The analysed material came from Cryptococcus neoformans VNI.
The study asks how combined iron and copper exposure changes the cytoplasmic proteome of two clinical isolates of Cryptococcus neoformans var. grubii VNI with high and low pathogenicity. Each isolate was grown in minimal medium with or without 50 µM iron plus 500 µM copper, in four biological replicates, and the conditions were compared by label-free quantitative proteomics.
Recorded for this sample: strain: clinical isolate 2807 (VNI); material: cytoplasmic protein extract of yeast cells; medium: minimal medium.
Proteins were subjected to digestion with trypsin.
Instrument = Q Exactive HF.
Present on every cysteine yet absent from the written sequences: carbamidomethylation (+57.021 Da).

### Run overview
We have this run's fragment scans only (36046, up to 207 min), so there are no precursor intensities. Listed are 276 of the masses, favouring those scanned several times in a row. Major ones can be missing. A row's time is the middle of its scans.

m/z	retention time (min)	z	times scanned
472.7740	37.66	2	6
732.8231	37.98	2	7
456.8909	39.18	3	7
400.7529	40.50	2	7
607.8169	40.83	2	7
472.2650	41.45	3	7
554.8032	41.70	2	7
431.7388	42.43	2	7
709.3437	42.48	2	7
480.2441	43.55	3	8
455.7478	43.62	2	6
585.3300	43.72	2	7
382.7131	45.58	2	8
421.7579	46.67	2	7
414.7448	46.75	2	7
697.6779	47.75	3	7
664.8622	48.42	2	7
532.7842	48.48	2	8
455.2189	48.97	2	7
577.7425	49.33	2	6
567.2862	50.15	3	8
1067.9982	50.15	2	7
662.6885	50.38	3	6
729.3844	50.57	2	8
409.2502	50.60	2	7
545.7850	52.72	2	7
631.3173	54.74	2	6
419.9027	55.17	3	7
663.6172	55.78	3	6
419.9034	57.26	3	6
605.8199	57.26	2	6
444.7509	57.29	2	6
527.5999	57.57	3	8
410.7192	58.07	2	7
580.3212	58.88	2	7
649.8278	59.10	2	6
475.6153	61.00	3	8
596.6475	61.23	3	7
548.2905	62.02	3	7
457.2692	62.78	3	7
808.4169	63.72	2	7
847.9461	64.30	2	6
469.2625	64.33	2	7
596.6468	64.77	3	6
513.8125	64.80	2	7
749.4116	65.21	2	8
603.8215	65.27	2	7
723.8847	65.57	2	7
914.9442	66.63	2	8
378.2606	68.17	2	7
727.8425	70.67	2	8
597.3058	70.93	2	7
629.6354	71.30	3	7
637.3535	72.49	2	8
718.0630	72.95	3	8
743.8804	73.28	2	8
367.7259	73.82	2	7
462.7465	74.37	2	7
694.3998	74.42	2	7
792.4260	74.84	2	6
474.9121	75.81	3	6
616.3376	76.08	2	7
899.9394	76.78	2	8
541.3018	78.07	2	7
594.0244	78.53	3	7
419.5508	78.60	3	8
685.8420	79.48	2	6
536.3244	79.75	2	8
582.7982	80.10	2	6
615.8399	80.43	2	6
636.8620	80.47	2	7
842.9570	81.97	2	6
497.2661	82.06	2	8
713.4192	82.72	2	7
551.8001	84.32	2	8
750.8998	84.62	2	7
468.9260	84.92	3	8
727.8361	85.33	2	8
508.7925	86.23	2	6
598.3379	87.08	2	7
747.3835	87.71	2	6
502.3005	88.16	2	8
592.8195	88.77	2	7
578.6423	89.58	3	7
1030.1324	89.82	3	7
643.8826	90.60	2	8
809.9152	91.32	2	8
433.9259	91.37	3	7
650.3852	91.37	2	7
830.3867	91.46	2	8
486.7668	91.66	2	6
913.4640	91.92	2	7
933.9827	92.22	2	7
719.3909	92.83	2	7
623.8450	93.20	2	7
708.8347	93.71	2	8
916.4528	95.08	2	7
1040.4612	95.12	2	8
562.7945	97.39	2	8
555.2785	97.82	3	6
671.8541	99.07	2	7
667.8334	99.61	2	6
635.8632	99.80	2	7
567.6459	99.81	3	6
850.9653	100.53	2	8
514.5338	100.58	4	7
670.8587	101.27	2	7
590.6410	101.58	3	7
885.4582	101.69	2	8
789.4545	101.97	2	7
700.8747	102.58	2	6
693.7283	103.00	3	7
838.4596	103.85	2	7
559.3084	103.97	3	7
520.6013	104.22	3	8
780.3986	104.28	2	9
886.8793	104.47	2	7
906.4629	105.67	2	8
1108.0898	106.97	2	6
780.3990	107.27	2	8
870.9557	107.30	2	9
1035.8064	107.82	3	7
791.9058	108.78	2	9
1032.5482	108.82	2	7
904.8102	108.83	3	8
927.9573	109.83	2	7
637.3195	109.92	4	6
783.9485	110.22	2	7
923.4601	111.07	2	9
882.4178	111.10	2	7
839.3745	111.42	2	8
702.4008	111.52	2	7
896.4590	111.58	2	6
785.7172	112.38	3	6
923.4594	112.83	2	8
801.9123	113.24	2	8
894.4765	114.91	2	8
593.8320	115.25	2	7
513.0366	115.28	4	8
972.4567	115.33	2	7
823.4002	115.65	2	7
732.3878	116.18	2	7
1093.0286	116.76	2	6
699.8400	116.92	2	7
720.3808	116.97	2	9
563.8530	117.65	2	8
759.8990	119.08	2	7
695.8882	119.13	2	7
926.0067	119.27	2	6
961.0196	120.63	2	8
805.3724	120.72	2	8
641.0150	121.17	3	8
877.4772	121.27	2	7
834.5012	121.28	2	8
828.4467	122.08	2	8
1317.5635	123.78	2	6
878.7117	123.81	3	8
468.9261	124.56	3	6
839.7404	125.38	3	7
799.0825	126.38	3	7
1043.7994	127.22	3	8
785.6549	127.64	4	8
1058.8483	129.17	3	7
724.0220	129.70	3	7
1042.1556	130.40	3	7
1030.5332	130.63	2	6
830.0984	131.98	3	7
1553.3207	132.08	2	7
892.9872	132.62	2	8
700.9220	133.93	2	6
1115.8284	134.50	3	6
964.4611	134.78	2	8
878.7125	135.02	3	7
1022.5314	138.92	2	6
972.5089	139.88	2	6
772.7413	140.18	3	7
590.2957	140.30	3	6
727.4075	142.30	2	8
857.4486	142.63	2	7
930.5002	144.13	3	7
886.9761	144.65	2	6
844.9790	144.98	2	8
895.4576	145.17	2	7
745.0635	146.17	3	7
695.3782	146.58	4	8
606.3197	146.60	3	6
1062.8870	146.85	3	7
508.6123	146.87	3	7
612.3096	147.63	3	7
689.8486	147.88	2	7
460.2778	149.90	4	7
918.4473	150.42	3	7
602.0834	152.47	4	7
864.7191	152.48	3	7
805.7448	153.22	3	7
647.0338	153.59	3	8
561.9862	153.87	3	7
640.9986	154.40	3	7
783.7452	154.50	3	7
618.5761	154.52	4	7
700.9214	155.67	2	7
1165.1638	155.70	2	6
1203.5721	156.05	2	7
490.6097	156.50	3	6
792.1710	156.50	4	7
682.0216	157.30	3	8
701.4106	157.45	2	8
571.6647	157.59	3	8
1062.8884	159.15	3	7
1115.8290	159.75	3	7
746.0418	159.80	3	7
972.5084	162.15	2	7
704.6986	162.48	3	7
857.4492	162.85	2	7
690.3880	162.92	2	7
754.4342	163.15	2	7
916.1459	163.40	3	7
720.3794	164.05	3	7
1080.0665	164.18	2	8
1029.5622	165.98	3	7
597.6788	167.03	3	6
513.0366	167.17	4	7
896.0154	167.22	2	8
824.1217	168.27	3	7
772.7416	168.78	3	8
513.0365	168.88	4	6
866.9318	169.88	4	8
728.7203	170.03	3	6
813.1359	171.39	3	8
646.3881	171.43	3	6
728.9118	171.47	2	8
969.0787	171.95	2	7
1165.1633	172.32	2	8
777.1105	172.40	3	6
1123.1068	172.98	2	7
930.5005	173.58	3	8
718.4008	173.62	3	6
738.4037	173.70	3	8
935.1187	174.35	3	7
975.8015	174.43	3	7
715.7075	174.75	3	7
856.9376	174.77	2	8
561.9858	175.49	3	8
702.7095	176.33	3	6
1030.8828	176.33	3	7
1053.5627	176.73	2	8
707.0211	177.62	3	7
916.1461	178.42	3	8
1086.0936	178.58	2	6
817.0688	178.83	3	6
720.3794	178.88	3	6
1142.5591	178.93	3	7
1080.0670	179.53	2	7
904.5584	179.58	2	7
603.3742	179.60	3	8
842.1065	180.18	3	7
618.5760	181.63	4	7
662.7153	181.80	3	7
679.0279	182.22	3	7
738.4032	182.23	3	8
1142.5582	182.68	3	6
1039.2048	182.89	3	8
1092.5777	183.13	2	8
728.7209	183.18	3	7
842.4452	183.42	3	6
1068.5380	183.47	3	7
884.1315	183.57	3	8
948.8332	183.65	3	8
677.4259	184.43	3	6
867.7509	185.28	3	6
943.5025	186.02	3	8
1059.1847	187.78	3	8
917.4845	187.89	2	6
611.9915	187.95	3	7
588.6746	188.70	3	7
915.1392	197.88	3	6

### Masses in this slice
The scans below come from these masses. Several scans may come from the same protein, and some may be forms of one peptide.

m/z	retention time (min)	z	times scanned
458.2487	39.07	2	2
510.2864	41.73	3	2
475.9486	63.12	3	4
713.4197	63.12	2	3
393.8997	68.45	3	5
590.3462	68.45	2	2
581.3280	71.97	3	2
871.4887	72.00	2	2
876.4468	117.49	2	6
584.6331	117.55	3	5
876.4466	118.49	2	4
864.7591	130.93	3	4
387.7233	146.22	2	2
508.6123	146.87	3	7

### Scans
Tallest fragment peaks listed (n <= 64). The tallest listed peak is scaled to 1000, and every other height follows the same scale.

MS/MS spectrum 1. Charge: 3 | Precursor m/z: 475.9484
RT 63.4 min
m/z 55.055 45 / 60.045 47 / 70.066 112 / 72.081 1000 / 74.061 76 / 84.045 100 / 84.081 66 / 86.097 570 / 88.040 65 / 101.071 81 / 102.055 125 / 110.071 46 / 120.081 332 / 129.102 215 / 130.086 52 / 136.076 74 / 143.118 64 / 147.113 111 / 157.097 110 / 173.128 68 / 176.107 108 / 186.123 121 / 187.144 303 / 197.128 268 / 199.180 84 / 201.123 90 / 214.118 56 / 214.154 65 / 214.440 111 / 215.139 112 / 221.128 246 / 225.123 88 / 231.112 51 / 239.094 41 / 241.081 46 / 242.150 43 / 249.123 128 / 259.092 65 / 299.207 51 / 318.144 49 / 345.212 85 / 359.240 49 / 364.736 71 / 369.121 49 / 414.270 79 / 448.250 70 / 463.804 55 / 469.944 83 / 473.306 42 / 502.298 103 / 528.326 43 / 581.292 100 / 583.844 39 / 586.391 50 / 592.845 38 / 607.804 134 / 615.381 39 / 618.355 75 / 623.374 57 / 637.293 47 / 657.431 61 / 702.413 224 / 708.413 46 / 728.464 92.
Shortlist:
- QLEEVVAAIKPTK | 0.99
Labelled peaks:
- 70.066: immonium P
- 72.081: immonium V
- 74.061: y1++
- 84.045: immonium E-H2O
- 84.081: immonium K-NH3
- 86.097: immonium L/I
- 101.071: a1
- 102.055: immonium E
- 129.102: y1-H2O
- 130.086: y1-NH3
- 147.113: y1
- 214.154: a2
- 225.123: b2-NH3
- 241.081: internal EE-H2O
- 242.150: b2
- 259.092: internal EE
- 345.212: y3
- 364.736: y7++
- 414.270: y8++
- 463.804: y9++
- 469.944: parent-H2O+++
- 473.306: y4
- 528.326: y10++
- 581.292: b5-H2O
- 583.844: y11-H2O++
- 586.391: y5
- 592.845: y11++
- 657.431: y6
- 728.464: y7

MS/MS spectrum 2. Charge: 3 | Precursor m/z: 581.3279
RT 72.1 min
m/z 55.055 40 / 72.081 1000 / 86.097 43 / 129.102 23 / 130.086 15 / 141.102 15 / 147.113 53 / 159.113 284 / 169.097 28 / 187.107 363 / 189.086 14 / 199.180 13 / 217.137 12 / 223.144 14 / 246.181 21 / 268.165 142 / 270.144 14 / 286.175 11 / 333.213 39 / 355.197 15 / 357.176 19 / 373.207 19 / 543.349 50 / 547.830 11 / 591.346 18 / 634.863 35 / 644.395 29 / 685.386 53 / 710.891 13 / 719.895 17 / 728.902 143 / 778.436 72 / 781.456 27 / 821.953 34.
Shortlist:
- VSVSTSSSLLHTPISVK | 0.99
Labelled peaks:
- 72.081: immonium V
- 86.097: immonium L/I
- 129.102: y1-H2O
- 130.086: y1-NH3
- 147.113: y1
- 159.113: a2
- 169.097: b2-H2O
- 187.107: b2
- 189.086: internal ST
- 246.181: y2
- 268.165: b3-H2O
- 286.175: b3
- 333.213: y3
- 355.197: b4-H2O
- 373.207: b4
- 543.349: y5
- 547.830: y10++
- 591.346: y11++
- 634.863: y12++
- 644.395: y6
- 685.386: y13++
- 719.895: y14-H2O++
- 728.902: y14++
- 778.436: y15++
- 781.456: y7
- 821.953: y16++

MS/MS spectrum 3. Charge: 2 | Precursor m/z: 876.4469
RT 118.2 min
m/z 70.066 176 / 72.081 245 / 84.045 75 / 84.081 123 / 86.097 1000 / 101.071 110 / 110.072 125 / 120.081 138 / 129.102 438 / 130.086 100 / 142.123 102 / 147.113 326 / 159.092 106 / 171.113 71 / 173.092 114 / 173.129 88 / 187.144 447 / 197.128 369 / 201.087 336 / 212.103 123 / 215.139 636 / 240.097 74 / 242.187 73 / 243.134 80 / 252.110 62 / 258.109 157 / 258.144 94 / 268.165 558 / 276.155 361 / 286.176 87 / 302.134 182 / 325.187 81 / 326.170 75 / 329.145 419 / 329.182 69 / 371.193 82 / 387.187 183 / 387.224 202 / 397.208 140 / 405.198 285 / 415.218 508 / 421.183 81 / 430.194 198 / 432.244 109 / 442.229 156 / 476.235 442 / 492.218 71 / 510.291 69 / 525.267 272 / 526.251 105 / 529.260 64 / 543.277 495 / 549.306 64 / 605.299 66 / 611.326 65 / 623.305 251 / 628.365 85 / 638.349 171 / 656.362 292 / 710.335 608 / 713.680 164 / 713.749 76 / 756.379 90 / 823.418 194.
Shortlist:
- LTAEQLSWLSFAEEK | 0.99
Labelled peaks:
- 84.045: immonium E-H2O
- 84.081: immonium K-NH3
- 86.097: immonium L/I
- 101.071: immonium Q
- 120.081: immonium F
- 129.102: y1-H2O
- 130.086: y1-NH3
- 147.113: y1
- 159.092: immonium W
- 173.092: internal TA
- 187.144: a2
- 197.128: b2-H2O
- 201.087: internal AE
- 215.139: b2
- 240.097: internal EQ-H2O
- 258.109: internal EQ
- 258.144: y2-H2O
- 268.165: b3-H2O
- 276.155: y2
- 286.176: b3
- 302.134: internal TAE
- 329.145: internal AEQ
- 329.182: internal QLS
- 371.193: internal EQL
- 387.187: y3-H2O
- 387.224: a4
- 397.208: b4-H2O
- 405.198: y3
- 415.218: b4
- 430.194: internal TAEQ
- 442.229: internal AEQL
- 476.235: y4
- 525.267: b5-H2O
- 526.251: b5-NH3
- 543.277: b5
- 605.299: y5-H2O
- 623.305: y5
- 628.365: a6
- 638.349: b6-H2O
- 656.362: b6
- 710.335: y6
- 823.418: y7

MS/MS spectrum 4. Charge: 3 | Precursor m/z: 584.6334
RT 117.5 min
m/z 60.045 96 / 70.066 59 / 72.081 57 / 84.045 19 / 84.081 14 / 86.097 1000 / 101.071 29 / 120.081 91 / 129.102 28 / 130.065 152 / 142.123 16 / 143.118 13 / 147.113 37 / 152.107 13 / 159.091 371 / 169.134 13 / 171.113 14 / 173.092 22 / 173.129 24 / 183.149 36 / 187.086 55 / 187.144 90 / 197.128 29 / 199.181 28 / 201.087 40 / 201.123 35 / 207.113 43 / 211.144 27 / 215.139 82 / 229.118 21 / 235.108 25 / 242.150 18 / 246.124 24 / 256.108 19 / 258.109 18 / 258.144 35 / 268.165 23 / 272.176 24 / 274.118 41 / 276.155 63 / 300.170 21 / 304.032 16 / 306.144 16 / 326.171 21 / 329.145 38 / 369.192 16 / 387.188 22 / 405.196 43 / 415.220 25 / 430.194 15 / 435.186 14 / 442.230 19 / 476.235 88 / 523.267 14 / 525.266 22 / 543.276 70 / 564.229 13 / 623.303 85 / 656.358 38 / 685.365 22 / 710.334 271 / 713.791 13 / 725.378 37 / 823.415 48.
The same neutral mass as scan 3, in a different charge state. Recurring here: that scan's b6, y1, y2, y3, y4, y5, y6 and y7.
Shortlist:
- LTAEQLSWLSFAEEK | 0.99
Labelled peaks:
- 60.045: immonium S
- 84.045: immonium E-H2O
- 84.081: immonium K-NH3
- 86.097: immonium L/I
- 101.071: immonium Q
- 120.081: immonium F
- 129.102: y1-H2O
- 147.113: y1
- 159.091: immonium W
- 173.092: internal TA
- 173.129: internal LS-CO
- 187.144: a2
- 197.128: b2-H2O
- 201.087: internal AE
- 201.123: internal LS
- 207.113: internal SF-CO
- 215.139: b2
- 235.108: internal SF
- 242.150: internal QL
- 246.124: internal SW-CO
- 256.108: internal SW-H2O
- 258.109: internal EQ
- 258.144: y2-H2O
- 268.165: b3-H2O
- 272.176: internal WL-CO
- 274.118: internal SW
- 276.155: y2
- 300.170: internal WL
- 306.144: internal SFA
- 329.145: internal AEQ
- 387.188: y3-H2O
- 405.196: y3
- 415.220: b4
- 430.194: internal TAEQ
- 435.186: internal SFAE
- 442.230: internal AEQL
- 476.235: y4
- 525.266: b5-H2O
- 543.276: b5
- 623.303: y5
- 656.358: b6
- 710.334: y6
- 725.378: b7-H2O
- 823.415: y7

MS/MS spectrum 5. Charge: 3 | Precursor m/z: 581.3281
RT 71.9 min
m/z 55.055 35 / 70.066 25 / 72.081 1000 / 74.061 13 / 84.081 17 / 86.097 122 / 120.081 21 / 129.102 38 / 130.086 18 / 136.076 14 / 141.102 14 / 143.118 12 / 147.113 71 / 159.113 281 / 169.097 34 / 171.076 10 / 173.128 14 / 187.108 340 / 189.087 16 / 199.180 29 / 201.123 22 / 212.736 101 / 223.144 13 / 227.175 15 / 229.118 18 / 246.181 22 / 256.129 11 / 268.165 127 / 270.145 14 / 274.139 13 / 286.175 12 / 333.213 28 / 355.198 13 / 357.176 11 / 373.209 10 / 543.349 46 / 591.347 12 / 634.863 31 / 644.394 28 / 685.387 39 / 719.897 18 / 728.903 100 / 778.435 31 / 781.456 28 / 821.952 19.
Same precursor as scan 2 and at about the same time. The peaks in common include scan 2's y6, y7, y11++, y12++, y13++, y14++, y15++ and y16++.
Shortlist:
- VSVSTSSSLLHTPISVK | 0.99
Labelled peaks:
- 70.066: immonium P
- 72.081: immonium V
- 74.061: y1++
- 84.081: immonium K-NH3
- 86.097: immonium L/I
- 129.102: y1-H2O
- 130.086: y1-NH3
- 147.113: y1
- 159.113: a2
- 169.097: b2-H2O
- 171.076: internal ST-H2O
- 173.128: internal SL-CO
- 187.108: b2
- 189.087: internal ST
- 199.180: internal LL-CO
- 201.123: internal SL
- 227.175: internal LL
- 246.181: y2
- 256.129: internal SVS-H2O
- 268.165: b3-H2O
- 274.139: internal SVS
- 286.175: b3
- 333.213: y3
- 355.198: b4-H2O
- 373.209: b4
- 543.349: y5
- 591.347: y11++
- 634.863: y12++
- 644.394: y6
- 685.387: y13++
- 719.897: y14-H2O++
- 728.903: y14++
- 778.435: y15++
- 781.456: y7
- 821.952: y16++

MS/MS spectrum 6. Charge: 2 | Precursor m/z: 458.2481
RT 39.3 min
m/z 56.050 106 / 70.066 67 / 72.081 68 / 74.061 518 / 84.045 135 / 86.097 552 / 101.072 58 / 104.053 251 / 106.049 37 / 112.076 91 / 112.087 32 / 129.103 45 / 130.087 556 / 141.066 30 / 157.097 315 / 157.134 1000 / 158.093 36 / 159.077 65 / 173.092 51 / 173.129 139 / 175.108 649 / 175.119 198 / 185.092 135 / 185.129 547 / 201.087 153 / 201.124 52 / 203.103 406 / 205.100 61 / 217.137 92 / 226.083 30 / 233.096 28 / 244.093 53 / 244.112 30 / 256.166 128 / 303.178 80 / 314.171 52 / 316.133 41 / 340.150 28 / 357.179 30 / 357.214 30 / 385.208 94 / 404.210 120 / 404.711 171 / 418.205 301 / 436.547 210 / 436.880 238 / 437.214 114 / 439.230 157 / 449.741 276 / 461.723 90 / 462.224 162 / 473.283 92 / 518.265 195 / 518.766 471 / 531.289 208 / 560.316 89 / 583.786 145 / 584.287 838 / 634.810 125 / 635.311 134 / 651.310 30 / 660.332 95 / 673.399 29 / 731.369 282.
Shortlist:
- AIAELGADR | 0.99
Labelled peaks:
- 84.045: immonium E-H2O
- 86.097: immonium L/I
- 112.087: immonium R-NH3
- 157.134: a2
- 158.093: y1-NH3
- 175.119: y1
- 185.129: b2
- 244.093: internal GAD
- 256.166: b3
- 314.171: internal IAE
- 357.179: y7-H2O++
- 357.214: a4
- 385.208: b4
- 418.205: y4
- 531.289: y5
- 660.332: y6
- 731.369: y7

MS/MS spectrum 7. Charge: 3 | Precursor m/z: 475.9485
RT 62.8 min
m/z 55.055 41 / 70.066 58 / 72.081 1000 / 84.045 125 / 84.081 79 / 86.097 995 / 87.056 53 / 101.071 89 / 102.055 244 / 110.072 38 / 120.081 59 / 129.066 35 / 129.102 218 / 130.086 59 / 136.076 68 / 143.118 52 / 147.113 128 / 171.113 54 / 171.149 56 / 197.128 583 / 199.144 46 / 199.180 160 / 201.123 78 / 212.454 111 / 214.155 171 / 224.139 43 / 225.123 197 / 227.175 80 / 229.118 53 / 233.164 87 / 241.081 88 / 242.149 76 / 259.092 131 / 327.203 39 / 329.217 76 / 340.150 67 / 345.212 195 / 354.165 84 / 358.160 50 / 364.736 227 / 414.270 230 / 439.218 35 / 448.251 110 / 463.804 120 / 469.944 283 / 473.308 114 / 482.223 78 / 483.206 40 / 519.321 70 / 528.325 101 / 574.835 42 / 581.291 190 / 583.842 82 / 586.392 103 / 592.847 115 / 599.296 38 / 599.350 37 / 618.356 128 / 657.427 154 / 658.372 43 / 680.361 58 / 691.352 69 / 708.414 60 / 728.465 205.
The same precursor as scan 1. Shared peaks include scan 1's y5, y6, y7, y7++, y8++, y9++, y10++ and y11++.
Shortlist:
- QLEEVVAAIKPTK | 0.99
Labelled peaks:
- 70.066: immonium P
- 72.081: immonium V
- 84.045: immonium E-H2O
- 84.081: immonium K-NH3
- 86.097: immonium L/I
- 101.071: a1
- 102.055: immonium E
- 129.102: y1-H2O
- 130.086: y1-NH3
- 143.118: internal VA-CO
- 147.113: y1
- 171.113: internal VA
- 171.149: internal VV-CO
- 199.144: internal VV
- 201.123: internal EV-CO
- 214.155: a2
- 224.139: b2-H2O
- 225.123: b2-NH3
- 229.118: internal EV
- 241.081: internal EE-H2O
- 242.149: b2
- 259.092: internal EE
- 327.203: y3-H2O
- 329.217: y6++
- 340.150: internal EEV-H2O
- 345.212: y3
- 354.165: b3-NH3
- 358.160: internal EEV
- 364.736: y7++
- 414.270: y8++
- 463.804: y9++
- 469.944: parent-H2O+++
- 473.308: y4
- 482.223: b4-H2O
- 483.206: b4-NH3
- 519.321: y10-H2O++
- 528.325: y10++
- 581.291: b5-H2O
- 583.842: y11-H2O++
- 586.392: y5
- 592.847: y11++
- 657.427: y6
- 680.361: b6-H2O
- 728.465: y7

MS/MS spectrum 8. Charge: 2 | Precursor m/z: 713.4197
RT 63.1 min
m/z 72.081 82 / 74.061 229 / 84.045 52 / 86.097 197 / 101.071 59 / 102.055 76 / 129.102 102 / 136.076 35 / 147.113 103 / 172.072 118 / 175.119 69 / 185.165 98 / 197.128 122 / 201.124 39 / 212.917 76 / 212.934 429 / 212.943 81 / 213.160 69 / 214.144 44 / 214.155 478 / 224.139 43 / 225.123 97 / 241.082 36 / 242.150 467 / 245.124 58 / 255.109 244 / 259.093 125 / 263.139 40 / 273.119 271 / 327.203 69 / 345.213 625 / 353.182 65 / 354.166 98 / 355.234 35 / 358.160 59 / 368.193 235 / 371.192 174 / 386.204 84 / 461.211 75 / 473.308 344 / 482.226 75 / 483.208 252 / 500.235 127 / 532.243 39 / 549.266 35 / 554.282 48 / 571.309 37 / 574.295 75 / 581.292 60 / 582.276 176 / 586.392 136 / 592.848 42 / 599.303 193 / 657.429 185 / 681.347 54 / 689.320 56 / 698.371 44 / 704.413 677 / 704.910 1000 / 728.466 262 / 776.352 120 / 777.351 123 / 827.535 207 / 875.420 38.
Same neutral mass as scan 7, in a different charge state and at about the same time. Recurring here: that scan's b2, y1, y3, y4, y5, y6, y7 and y11++.
Shortlist:
- QLEEVVAAIKPTK | 0.99
Labelled peaks:
- 72.081: immonium V
- 74.061: immonium T
- 84.045: immonium E-H2O
- 86.097: immonium L/I
- 101.071: a1
- 102.055: immonium E
- 129.102: y1-H2O
- 147.113: y1
- 214.155: a2
- 224.139: b2-H2O
- 225.123: b2-NH3
- 241.082: internal EE-H2O
- 242.150: b2
- 259.093: internal EE
- 327.203: y3-H2O
- 345.213: y3
- 353.182: b3-H2O
- 354.166: b3-NH3
- 355.234: internal VAAI
- 358.160: internal EEV
- 371.192: b3
- 473.308: y4
- 482.226: b4-H2O
- 483.208: b4-NH3
- 500.235: b4
- 571.309: a5
- 581.292: b5-H2O
- 582.276: b5-NH3
- 586.392: y5
- 592.848: y11++
- 599.303: b5
- 657.429: y6
- 681.347: b6-NH3
- 698.371: b6
- 704.413: parent-H2O++
- 704.910: parent-NH3++
- 728.466: y7
- 827.535: y8
Looks chimeric with: NGTLYVSDLGNDR (2+, m/z 712.34): b2 172.072, y1 175.119, b3 273.119, b4 386.204, y4 461.211, b5 549.266, y5 574.295, y6 689.320, y7 776.352, y8 875.420

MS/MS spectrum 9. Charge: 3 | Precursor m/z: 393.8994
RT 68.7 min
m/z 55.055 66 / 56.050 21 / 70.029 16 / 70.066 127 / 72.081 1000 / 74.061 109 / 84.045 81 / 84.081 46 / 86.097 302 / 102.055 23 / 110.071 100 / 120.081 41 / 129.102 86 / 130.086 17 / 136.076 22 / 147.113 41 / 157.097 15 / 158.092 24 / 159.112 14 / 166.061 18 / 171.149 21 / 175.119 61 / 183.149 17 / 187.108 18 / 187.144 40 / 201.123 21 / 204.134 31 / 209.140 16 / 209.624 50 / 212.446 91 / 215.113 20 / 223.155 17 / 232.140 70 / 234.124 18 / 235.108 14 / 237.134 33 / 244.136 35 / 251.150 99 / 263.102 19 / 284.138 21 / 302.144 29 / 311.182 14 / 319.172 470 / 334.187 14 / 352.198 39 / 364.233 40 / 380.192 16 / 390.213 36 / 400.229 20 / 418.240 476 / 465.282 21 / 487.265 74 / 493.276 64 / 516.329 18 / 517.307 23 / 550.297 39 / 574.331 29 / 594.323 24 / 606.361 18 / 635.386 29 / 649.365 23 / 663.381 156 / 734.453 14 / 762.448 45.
Shortlist:
- LHLELGVVSGR | 0.99
Labelled peaks:
- 72.081: immonium V
- 84.045: immonium E-H2O
- 86.097: immonium L/I
- 102.055: immonium E
- 110.071: immonium H
- 129.102: internal GV-CO
- 157.097: internal GV
- 158.092: y1-NH3
- 159.112: internal VS-CO
- 175.119: y1
- 187.108: internal VS
- 209.624: y4++
- 215.113: y2-NH3
- 223.155: a2
- 232.140: y2
- 251.150: b2
- 302.144: y3-NH3
- 319.172: y3
- 364.233: b3
- 380.192: internal HLE
- 400.229: y4-H2O
- 418.240: y4
- 465.282: a4
- 493.276: b4
- 517.307: y5
- 574.331: y6
- 606.361: b5
- 635.386: a6
- 663.381: b6
- 734.453: a7
- 762.448: b7

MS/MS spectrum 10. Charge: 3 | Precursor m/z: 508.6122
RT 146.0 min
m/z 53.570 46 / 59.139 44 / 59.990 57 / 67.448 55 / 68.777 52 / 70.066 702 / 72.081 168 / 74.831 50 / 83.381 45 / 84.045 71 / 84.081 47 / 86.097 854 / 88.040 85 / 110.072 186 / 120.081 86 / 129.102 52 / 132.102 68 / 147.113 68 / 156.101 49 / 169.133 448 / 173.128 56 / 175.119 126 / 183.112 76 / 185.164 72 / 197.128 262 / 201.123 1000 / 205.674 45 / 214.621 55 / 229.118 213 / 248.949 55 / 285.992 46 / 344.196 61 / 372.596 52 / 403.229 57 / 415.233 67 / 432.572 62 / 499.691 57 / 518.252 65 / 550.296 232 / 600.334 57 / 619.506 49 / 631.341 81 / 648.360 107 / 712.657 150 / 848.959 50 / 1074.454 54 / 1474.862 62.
Shortlist:
- DLPVFALHLDLDR | 0.99
Labelled peaks:
- 70.066: immonium P
- 72.081: immonium V
- 86.097: immonium L/I
- 88.040: a1
- 110.072: immonium H
- 120.081: immonium F
- 169.133: internal PV-CO
- 175.119: y1
- 197.128: internal PV
- 201.123: a2
- 229.118: b2
- 344.196: internal PVF
- 403.229: y3
- 415.233: internal PVFA
- 432.572: y11+++
- 518.252: y4
- 550.296: y9++
- 631.341: y5
- 648.360: y11++

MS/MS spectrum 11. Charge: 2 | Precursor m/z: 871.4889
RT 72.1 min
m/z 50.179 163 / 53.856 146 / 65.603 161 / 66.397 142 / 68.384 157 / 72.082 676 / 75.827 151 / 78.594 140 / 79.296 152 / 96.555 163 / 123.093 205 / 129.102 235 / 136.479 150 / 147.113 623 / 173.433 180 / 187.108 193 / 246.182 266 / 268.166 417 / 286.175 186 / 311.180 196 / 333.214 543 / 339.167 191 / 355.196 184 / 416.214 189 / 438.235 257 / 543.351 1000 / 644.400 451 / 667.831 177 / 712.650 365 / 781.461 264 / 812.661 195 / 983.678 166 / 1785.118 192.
The same neutral mass as scan 5, in a different charge state and at about the same time. Shared peaks include scan 5's b2, b3, y1, y2, y3, y5, y6 and y7.
Shortlist:
- VSVSTSSSLLHTPISVK | 0.99
Labelled peaks:
- 72.082: immonium V
- 129.102: y1-H2O
- 147.113: y1
- 187.108: b2
- 246.182: y2
- 268.166: b3-H2O
- 286.175: b3
- 333.214: y3
- 355.196: b4-H2O
- 543.351: y5
- 644.400: y6
- 781.461: y7

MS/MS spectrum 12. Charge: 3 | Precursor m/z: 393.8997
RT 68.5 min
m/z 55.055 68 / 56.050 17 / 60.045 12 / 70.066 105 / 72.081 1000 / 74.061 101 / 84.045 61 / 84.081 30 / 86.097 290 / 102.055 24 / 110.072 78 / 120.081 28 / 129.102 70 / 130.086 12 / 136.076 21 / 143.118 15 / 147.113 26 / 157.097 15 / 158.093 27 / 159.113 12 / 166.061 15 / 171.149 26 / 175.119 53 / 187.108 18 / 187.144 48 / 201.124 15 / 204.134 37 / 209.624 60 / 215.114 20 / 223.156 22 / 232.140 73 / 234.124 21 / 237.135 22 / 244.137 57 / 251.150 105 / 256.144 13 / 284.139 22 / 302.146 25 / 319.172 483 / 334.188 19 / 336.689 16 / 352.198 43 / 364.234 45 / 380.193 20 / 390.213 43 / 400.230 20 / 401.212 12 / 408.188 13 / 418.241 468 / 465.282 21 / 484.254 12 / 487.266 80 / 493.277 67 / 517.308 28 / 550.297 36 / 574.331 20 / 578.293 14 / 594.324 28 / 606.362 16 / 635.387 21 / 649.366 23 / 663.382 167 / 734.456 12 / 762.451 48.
Same precursor as scan 9 and at about the same time. Recurring here: that scan's b7, y1, y2, y3, y4, y4++, y5 and y6.
Shortlist:
- LHLELGVVSGR | 0.99
Labelled peaks:
- 60.045: immonium S
- 72.081: immonium V
- 84.045: immonium E-H2O
- 86.097: immonium L/I
- 102.055: immonium E
- 110.072: immonium H
- 129.102: internal GV-CO
- 157.097: internal GV
- 158.093: y1-NH3
- 159.113: internal VS-CO
- 175.119: y1
- 187.108: internal VS
- 209.624: y4++
- 215.114: y2-NH3
- 223.156: a2
- 232.140: y2
- 251.150: b2
- 302.146: y3-NH3
- 319.172: y3
- 364.234: b3
- 380.193: internal HLE
- 400.230: y4-H2O
- 401.212: y4-NH3
- 418.241: y4
- 465.282: a4
- 493.277: b4
- 517.308: y5
- 574.331: y6
- 606.362: b5
- 635.387: a6
- 663.382: b6
- 734.456: a7
- 762.451: b7

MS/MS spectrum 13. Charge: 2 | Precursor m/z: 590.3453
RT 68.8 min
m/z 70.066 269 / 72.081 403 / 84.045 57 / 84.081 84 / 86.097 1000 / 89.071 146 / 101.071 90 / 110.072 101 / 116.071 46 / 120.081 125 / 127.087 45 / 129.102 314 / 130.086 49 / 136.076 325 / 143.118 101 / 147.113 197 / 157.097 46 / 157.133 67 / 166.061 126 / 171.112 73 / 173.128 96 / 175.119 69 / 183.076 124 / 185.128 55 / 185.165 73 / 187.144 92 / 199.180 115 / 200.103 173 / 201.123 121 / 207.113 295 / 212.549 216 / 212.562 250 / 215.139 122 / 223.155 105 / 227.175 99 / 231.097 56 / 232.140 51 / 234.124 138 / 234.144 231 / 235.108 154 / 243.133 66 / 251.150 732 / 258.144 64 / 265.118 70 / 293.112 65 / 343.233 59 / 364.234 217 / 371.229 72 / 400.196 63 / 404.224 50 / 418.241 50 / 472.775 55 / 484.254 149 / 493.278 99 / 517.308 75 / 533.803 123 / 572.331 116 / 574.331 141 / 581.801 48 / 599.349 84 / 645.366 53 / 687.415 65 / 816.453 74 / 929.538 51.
The same neutral mass as scan 9, in a different charge state and at about the same time. The peaks in common include scan 9's b2, b3, b4, y1, y2, y4, y5 and y6.
Shortlist:
- LHLELGVVSGR | 0.99
Labelled peaks:
- 72.081: immonium V
- 84.045: immonium E-H2O
- 86.097: immonium L/I
- 110.072: immonium H
- 175.119: y1
- 223.155: a2
- 232.140: y2
- 251.150: b2
- 364.234: b3
- 418.241: y4
- 493.278: b4
- 517.308: y5
- 533.803: y10++
- 574.331: y6
- 645.366: b6-H2O
- 687.415: y7
- 816.453: y8
- 929.538: y9

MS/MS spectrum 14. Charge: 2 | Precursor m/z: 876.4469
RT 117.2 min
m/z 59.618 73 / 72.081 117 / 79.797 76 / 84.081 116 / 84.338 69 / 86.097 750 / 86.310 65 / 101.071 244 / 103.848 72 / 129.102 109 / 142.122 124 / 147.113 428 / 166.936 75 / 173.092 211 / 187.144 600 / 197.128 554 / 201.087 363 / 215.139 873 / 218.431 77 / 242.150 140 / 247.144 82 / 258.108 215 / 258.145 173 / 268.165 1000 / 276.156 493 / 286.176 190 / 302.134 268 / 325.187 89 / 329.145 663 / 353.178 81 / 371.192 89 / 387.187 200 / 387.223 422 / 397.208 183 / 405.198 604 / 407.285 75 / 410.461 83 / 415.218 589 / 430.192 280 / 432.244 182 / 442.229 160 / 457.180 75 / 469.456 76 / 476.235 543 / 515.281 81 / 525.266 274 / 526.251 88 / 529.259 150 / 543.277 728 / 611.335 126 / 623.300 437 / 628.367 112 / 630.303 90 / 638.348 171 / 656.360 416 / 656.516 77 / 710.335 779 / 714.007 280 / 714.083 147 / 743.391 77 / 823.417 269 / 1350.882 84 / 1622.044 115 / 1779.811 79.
Same precursor as scan 3. Shared peaks include scan 3's b6, y1, y2, y3, y4, y5, y6 and y7.
Shortlist:
- LTAEQLSWLSFAEEK | 0.99
Labelled peaks:
- 84.081: immonium K-NH3
- 86.097: immonium L/I
- 101.071: immonium Q
- 129.102: y1-H2O
- 147.113: y1
- 173.092: internal TA
- 187.144: a2
- 197.128: b2-H2O
- 201.087: internal AE
- 215.139: b2
- 242.150: internal QL
- 258.108: internal EQ
- 258.145: y2-H2O
- 268.165: b3-H2O
- 276.156: y2
- 286.176: b3
- 302.134: internal TAE
- 329.145: internal AEQ
- 371.192: internal EQL
- 387.187: y3-H2O
- 387.223: a4
- 397.208: b4-H2O
- 405.198: y3
- 415.218: b4
- 430.192: internal TAEQ
- 442.229: internal AEQL
- 476.235: y4
- 515.281: a5
- 525.266: b5-H2O
- 526.251: b5-NH3
- 543.277: b5
- 623.300: y5
- 628.367: a6
- 638.348: b6-H2O
- 656.360: b6
- 710.335: y6
- 743.391: b7
- 823.417: y7

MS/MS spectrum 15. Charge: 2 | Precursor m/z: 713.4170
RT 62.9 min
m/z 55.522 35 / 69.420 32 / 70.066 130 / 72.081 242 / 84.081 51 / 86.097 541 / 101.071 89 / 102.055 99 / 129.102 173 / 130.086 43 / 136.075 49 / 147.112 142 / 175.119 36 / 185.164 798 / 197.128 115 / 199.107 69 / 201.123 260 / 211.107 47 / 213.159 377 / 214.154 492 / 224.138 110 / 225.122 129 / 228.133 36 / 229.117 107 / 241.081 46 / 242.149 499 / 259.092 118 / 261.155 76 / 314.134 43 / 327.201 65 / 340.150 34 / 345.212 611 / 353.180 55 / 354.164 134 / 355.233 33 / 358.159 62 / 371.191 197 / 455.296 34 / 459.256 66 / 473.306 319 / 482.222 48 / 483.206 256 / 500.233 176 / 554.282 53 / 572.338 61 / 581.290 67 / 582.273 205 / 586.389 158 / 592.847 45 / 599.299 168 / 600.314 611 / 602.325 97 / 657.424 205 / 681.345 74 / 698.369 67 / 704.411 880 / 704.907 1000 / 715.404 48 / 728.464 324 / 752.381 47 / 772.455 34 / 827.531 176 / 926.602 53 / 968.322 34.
Same neutral mass as scan 1, in a different charge state. Recurring here: that scan's b2, y1, y3, y4, y5, y6, y7 and y11++.
Shortlist:
- QLEEVVAAIKPTK | 0.99
Labelled peaks:
- 70.066: immonium P
- 72.081: immonium V
- 84.081: immonium K-NH3
- 86.097: immonium L/I
- 101.071: a1
- 102.055: immonium E
- 129.102: y1-H2O
- 130.086: y1-NH3
- 147.112: y1
- 199.107: internal PT
- 201.123: internal EV-CO
- 211.107: internal EV-H2O
- 214.154: a2
- 224.138: b2-H2O
- 225.122: b2-NH3
- 229.117: internal EV
- 241.081: internal EE-H2O
- 242.149: b2
- 259.092: internal EE
- 327.201: y3-H2O
- 340.150: internal EEV-H2O
- 345.212: y3
- 353.180: b3-H2O
- 354.164: b3-NH3
- 355.233: internal VAAI
- 358.159: internal EEV
- 371.191: b3
- 455.296: y4-H2O
- 473.306: y4
- 482.222: b4-H2O
- 483.206: b4-NH3
- 500.233: b4
- 581.290: b5-H2O
- 582.273: b5-NH3
- 586.389: y5
- 592.847: y11++
- 599.299: b5
- 657.424: y6
- 681.345: b6-NH3
- 698.369: b6
- 704.411: parent-H2O++
- 704.907: parent-NH3++
- 728.464: y7
- 752.381: b7-NH3
- 827.531: y8
- 926.602: y9

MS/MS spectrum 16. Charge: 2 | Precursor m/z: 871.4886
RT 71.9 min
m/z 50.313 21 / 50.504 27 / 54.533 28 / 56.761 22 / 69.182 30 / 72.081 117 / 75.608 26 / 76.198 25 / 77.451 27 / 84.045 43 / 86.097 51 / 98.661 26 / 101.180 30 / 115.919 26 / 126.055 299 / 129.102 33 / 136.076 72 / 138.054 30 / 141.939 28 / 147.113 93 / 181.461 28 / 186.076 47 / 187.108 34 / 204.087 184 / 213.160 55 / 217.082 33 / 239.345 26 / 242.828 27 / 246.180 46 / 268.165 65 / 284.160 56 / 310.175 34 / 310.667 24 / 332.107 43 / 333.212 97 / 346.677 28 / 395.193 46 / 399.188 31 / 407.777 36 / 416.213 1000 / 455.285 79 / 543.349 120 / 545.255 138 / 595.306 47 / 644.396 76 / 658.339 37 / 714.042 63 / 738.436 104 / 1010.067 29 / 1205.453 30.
Same neutral mass as scan 5, in a different charge state and at about the same time. Shared peaks include scan 5's b2, y1, y2, y3, y5 and y6.
Shortlist:
- VSVSTSSSLLHTPISVK | 0.90
Labelled peaks:
- 72.081: immonium V
- 86.097: immonium L/I
- 129.102: y1-H2O
- 147.113: y1
- 187.108: b2
- 246.180: y2
- 268.165: b3-H2O
- 333.212: y3
- 543.349: y5
- 644.396: y6

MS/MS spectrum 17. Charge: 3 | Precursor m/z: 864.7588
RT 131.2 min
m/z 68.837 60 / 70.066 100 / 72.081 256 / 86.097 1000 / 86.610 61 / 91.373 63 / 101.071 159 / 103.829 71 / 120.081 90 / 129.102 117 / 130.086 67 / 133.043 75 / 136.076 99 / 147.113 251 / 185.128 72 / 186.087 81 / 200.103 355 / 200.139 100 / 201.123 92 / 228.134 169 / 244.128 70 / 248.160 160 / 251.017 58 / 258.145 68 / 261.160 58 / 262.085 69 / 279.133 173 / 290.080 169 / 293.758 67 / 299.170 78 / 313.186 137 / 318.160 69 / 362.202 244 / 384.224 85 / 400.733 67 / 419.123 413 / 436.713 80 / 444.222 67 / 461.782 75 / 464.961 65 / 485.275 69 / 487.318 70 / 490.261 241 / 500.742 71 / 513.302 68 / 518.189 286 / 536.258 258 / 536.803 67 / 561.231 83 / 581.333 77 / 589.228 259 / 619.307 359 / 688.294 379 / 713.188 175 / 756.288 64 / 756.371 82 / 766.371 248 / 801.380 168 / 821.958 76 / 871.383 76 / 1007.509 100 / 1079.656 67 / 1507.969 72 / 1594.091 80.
Shortlist:
- CEEVAVLAQALNGTEGAIFEQNTK | 0.99
Labelled peaks:
- 72.081: immonium V
- 86.097: immonium L/I
- 101.071: immonium Q
- 120.081: immonium F
- 129.102: y1-H2O
- 130.086: y1-NH3
- 133.043: a1
- 147.113: y1
- 185.128: internal LA
- 200.103: internal AQ
- 200.139: internal LN-CO
- 228.134: internal LN
- 248.160: y2
- 261.160: internal IF
- 262.085: a2
- 290.080: b2
- 299.170: internal ALN
- 313.186: internal LAQ
- 362.202: y3
- 384.224: internal LAQA
- 419.123: b3
- 490.261: y4
- 518.189: b4
- 561.231: a5
- 589.228: b5
- 619.307: y5
- 688.294: b6
- 766.371: y6
- 801.380: b7
- 1007.509: y9

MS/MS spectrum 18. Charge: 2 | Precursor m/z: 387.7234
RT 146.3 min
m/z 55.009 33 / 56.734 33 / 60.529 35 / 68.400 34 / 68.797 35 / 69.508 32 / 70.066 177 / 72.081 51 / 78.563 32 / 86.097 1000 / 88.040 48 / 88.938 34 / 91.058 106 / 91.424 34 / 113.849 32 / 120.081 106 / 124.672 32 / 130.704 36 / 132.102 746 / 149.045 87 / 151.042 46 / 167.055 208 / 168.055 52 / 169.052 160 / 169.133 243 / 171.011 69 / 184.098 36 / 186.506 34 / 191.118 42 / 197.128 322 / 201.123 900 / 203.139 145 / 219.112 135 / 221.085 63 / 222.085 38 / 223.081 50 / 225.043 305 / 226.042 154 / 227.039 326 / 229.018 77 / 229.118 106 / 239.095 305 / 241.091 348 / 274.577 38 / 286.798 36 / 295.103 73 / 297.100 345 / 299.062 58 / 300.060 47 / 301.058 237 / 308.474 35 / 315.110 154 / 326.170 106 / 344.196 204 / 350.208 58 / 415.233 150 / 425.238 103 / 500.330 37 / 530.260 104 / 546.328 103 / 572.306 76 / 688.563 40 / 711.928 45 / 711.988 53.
Shortlist:
- DLPVFAL | 0.90
Labelled peaks:
- 70.066: immonium P
- 72.081: immonium V
- 86.097: immonium L/I
- 88.040: a1
- 120.081: immonium F
- 132.102: y1
- 169.133: internal PV-CO
- 191.118: internal FA-CO
- 197.128: internal PV
- 201.123: a2
- 203.139: y2
- 219.112: internal FA
- 229.118: b2
- 326.170: b3
- 344.196: internal PVF
- 350.208: y3
- 415.233: internal PVFA
- 425.238: b4
- 546.328: y5
- 572.306: b5

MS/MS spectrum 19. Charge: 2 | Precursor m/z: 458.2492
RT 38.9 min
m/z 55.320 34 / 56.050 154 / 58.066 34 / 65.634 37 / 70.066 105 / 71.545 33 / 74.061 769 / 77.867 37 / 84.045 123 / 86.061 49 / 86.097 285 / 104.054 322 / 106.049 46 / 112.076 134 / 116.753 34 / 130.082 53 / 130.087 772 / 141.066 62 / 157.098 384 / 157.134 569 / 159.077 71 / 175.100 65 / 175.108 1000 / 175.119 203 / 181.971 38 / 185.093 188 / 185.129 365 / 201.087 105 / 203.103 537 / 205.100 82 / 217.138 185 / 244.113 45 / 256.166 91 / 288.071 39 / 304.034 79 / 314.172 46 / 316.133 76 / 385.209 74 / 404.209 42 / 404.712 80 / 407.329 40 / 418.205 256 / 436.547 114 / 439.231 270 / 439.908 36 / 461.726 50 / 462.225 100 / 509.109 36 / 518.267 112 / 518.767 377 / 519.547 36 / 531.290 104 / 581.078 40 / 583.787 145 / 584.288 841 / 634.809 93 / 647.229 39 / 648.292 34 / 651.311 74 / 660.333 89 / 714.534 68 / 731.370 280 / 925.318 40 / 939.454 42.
Same precursor as scan 6 and at about the same time. Recurring here: scan 6's b2, b3, b4, y1, y4, y5, y6 and y7.
Shortlist:
- AIAELGADR | 0.99
Labelled peaks:
- 84.045: immonium E-H2O
- 86.097: immonium L/I
- 157.134: a2
- 175.119: y1
- 185.129: b2
- 256.166: b3
- 314.172: internal IAE
- 385.209: b4
- 418.205: y4
- 531.290: y5
- 660.333: y6
- 731.370: y7

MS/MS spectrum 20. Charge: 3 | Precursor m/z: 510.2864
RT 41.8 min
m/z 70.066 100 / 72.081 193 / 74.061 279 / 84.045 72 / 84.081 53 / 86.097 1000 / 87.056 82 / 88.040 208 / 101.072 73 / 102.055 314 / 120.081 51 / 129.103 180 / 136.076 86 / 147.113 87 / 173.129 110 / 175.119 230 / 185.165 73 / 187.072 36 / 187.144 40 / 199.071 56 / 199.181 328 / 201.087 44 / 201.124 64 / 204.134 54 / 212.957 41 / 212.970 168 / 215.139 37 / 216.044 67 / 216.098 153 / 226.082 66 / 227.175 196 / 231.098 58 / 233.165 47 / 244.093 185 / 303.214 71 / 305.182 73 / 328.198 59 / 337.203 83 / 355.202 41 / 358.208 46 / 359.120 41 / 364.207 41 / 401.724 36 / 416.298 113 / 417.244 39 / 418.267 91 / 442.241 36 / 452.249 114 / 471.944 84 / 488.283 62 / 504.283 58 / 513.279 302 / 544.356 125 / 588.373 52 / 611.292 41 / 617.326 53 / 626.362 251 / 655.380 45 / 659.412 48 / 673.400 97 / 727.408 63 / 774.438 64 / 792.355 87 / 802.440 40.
Shortlist:
- DRVAAITEEQLKR | 0.99
Labelled peaks:
- 72.081: immonium V
- 74.061: immonium T
- 84.045: immonium E-H2O
- 84.081: immonium K-NH3
- 86.097: immonium L/I
- 88.040: a1
- 101.072: immonium Q
- 102.055: immonium E
- 175.119: y1
- 187.144: internal IT-CO
- 215.139: internal IT
- 231.098: internal TE
- 303.214: y2
- 328.198: y5-H2O++
- 337.203: y5++
- 355.202: b7-H2O++
- 364.207: b7++
- 401.724: y6++
- 416.298: y3
- 442.241: b4
- 452.249: y7++
- 471.944: y12+++
- 504.283: parent-H2O+++
- 513.279: b5
- 544.356: y4
- 626.362: b6
- 673.400: y5
- 727.408: b7
- 802.440: y6

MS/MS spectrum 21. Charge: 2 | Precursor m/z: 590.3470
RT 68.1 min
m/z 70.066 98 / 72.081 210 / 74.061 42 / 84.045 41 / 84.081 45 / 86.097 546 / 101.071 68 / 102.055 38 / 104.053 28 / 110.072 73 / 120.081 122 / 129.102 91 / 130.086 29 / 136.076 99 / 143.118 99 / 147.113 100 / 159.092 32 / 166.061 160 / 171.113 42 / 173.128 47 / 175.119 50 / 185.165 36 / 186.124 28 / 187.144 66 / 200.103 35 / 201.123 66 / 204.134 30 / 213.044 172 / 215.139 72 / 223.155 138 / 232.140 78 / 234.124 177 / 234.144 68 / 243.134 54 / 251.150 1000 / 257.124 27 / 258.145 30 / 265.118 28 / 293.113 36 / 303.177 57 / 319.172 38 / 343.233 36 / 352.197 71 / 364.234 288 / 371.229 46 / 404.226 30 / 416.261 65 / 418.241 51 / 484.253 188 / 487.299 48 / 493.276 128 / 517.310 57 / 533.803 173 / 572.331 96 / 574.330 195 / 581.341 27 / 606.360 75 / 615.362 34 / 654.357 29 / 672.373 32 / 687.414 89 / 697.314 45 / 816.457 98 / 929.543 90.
Same neutral mass as scan 12, at another charge and at about the same time. Recurring here: scan 12's b4, b5, y1, y2, y3, y4, y5 and y6.
Shortlist:
- LHLELGVVSGR | 0.99
Labelled peaks:
- 72.081: immonium V
- 84.045: immonium E-H2O
- 86.097: immonium L/I
- 102.055: immonium E
- 110.072: immonium H
- 143.118: internal LG-CO
- 171.113: internal LG
- 175.119: y1
- 215.139: internal LE-CO
- 223.155: a2
- 232.140: y2
- 243.134: internal LE
- 251.150: b2
- 319.172: y3
- 364.234: b3
- 418.241: y4
- 493.276: b4
- 517.310: y5
- 533.803: y10++
- 574.330: y6
- 581.341: parent-H2O++
- 606.360: b5
- 687.414: y7
- 816.457: y8
- 929.543: y9

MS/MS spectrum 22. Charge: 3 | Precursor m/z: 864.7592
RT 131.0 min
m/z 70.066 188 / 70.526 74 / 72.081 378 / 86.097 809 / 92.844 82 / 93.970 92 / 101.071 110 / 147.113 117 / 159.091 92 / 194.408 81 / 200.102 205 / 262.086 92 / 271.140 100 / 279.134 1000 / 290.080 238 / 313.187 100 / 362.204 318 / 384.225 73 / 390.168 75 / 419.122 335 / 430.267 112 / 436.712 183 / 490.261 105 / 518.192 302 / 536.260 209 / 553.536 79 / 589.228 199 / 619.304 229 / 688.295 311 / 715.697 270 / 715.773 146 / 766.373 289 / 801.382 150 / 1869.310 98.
Same precursor as scan 17 and at about the same time. Shared peaks include that scan's b5, b6, b7, y1, y3, y4, y5 and y6.
Shortlist:
- CEEVAVLAQALNGTEGAIFEQNTK | 0.90
Labelled peaks:
- 72.081: immonium V
- 86.097: immonium L/I
- 101.071: immonium Q
- 147.113: y1
- 200.102: internal AQ
- 262.086: a2
- 271.140: internal AQA
- 290.080: b2
- 313.187: internal LAQ
- 362.204: y3
- 384.225: internal LAQA
- 419.122: b3
- 490.261: y4
- 518.192: b4
- 589.228: b5
- 619.304: y5
- 688.295: b6
- 766.373: y6
- 801.382: b7

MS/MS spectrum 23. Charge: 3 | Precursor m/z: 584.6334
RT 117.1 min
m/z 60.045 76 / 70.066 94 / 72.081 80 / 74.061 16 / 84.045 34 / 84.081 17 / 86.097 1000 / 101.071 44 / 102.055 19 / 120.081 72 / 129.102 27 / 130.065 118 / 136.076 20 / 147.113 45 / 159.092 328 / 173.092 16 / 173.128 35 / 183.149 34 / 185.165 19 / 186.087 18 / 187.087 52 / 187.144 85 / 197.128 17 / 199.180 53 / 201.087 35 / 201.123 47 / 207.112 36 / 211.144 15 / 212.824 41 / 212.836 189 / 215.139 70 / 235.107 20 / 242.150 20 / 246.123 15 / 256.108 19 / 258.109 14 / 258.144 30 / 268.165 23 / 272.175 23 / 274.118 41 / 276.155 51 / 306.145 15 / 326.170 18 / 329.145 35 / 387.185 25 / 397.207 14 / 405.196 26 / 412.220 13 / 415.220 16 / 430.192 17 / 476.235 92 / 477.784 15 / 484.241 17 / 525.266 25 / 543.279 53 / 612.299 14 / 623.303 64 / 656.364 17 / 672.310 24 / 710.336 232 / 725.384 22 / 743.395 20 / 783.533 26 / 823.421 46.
Same precursor as scan 4 and at about the same time. Shared peaks include that scan's b6, y1, y2, y3, y4, y5, y6 and y7.
Shortlist:
- LTAEQLSWLSFAEEK | 0.99
Labelled peaks:
- 60.045: immonium S
- 74.061: y1++
- 84.045: immonium E-H2O
- 84.081: immonium K-NH3
- 86.097: immonium L/I
- 101.071: immonium Q
- 102.055: immonium E
- 120.081: immonium F
- 129.102: y1-H2O
- 147.113: y1
- 159.092: immonium W
- 173.092: internal TA
- 173.128: internal LS-CO
- 187.144: a2
- 197.128: b2-H2O
- 201.087: internal AE
- 201.123: internal LS
- 207.112: internal SF-CO
- 215.139: b2
- 235.107: internal SF
- 242.150: internal QL
- 246.123: internal SW-CO
- 256.108: internal SW-H2O
- 258.109: internal EQ
- 258.144: y2-H2O
- 268.165: b3-H2O
- 274.118: internal SW
- 276.155: y2
- 306.145: internal SFA
- 329.145: internal AEQ
- 387.185: y3-H2O
- 397.207: b4-H2O
- 405.196: y3
- 415.220: b4
- 430.192: internal TAEQ
- 476.235: y4
- 525.266: b5-H2O
- 543.279: b5
- 623.303: y5
- 656.364: b6
- 710.336: y6
- 725.384: b7-H2O
- 743.395: b7
- 823.421: y7

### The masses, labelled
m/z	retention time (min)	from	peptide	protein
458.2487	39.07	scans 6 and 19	AIAELGADR	5-methyltetrahydropteroyltriglutamate--homocysteine S-methyltransferase (J9VXF1)
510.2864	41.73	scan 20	DRVAAITEEQLKR	5-methyltetrahydropteroyltriglutamate--homocysteine S-methyltransferase (J9VXF1)
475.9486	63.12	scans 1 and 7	QLEEVVAAIKPTK	5-methyltetrahydropteroyltriglutamate--homocysteine S-methyltransferase (J9VXF1)
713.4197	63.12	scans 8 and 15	QLEEVVAAIKPTK	5-methyltetrahydropteroyltriglutamate--homocysteine S-methyltransferase (J9VXF1)
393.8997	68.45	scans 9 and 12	LHLELGVVSGR	5-methyltetrahydropteroyltriglutamate--homocysteine S-methyltransferase (J9VXF1)
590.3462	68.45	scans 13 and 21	LHLELGVVSGR	5-methyltetrahydropteroyltriglutamate--homocysteine S-methyltransferase (J9VXF1)
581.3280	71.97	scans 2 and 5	VSVSTSSSLLHTPISVK	5-methyltetrahydropteroyltriglutamate--homocysteine S-methyltransferase (J9VXF1)
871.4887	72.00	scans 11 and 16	VSVSTSSSLLHTPISVK	5-methyltetrahydropteroyltriglutamate--homocysteine S-methyltransferase (J9VXF1)
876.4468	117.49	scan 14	LTAEQLSWLSFAEEK	5-methyltetrahydropteroyltriglutamate--homocysteine S-methyltransferase (J9VXF1)
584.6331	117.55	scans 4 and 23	LTAEQLSWLSFAEEK	5-methyltetrahydropteroyltriglutamate--homocysteine S-methyltransferase (J9VXF1)
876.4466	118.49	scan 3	LTAEQLSWLSFAEEK	5-methyltetrahydropteroyltriglutamate--homocysteine S-methyltransferase (J9VXF1)
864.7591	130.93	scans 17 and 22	CEEVAVLAQALNGTEGAIFEQNTK	5-methyltetrahydropteroyltriglutamate--homocysteine S-methyltransferase (J9VXF1)
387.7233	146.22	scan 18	DLPVFAL	5-methyltetrahydropteroyltriglutamate--homocysteine S-methyltransferase (J9VXF1)
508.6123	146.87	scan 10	DLPVFALHLDLDR	5-methyltetrahydropteroyltriglutamate--homocysteine S-methyltransferase (J9VXF1)

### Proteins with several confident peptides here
- Scans 1, 2, 3, 4, 5, 6, 7, 8, 9, 10, 11, 12, 13, 14, 15, 16, 17, 18, 19, 20, 21, 22 and 23: 9 peptides of 5-methyltetrahydropteroyltriglutamate--homocysteine S-methyltransferase (CNAG_01890, J9VXF1). These scans cover residues 260-272, 276-299, 316-341, 346-384 and 402-414 of its 763 residues.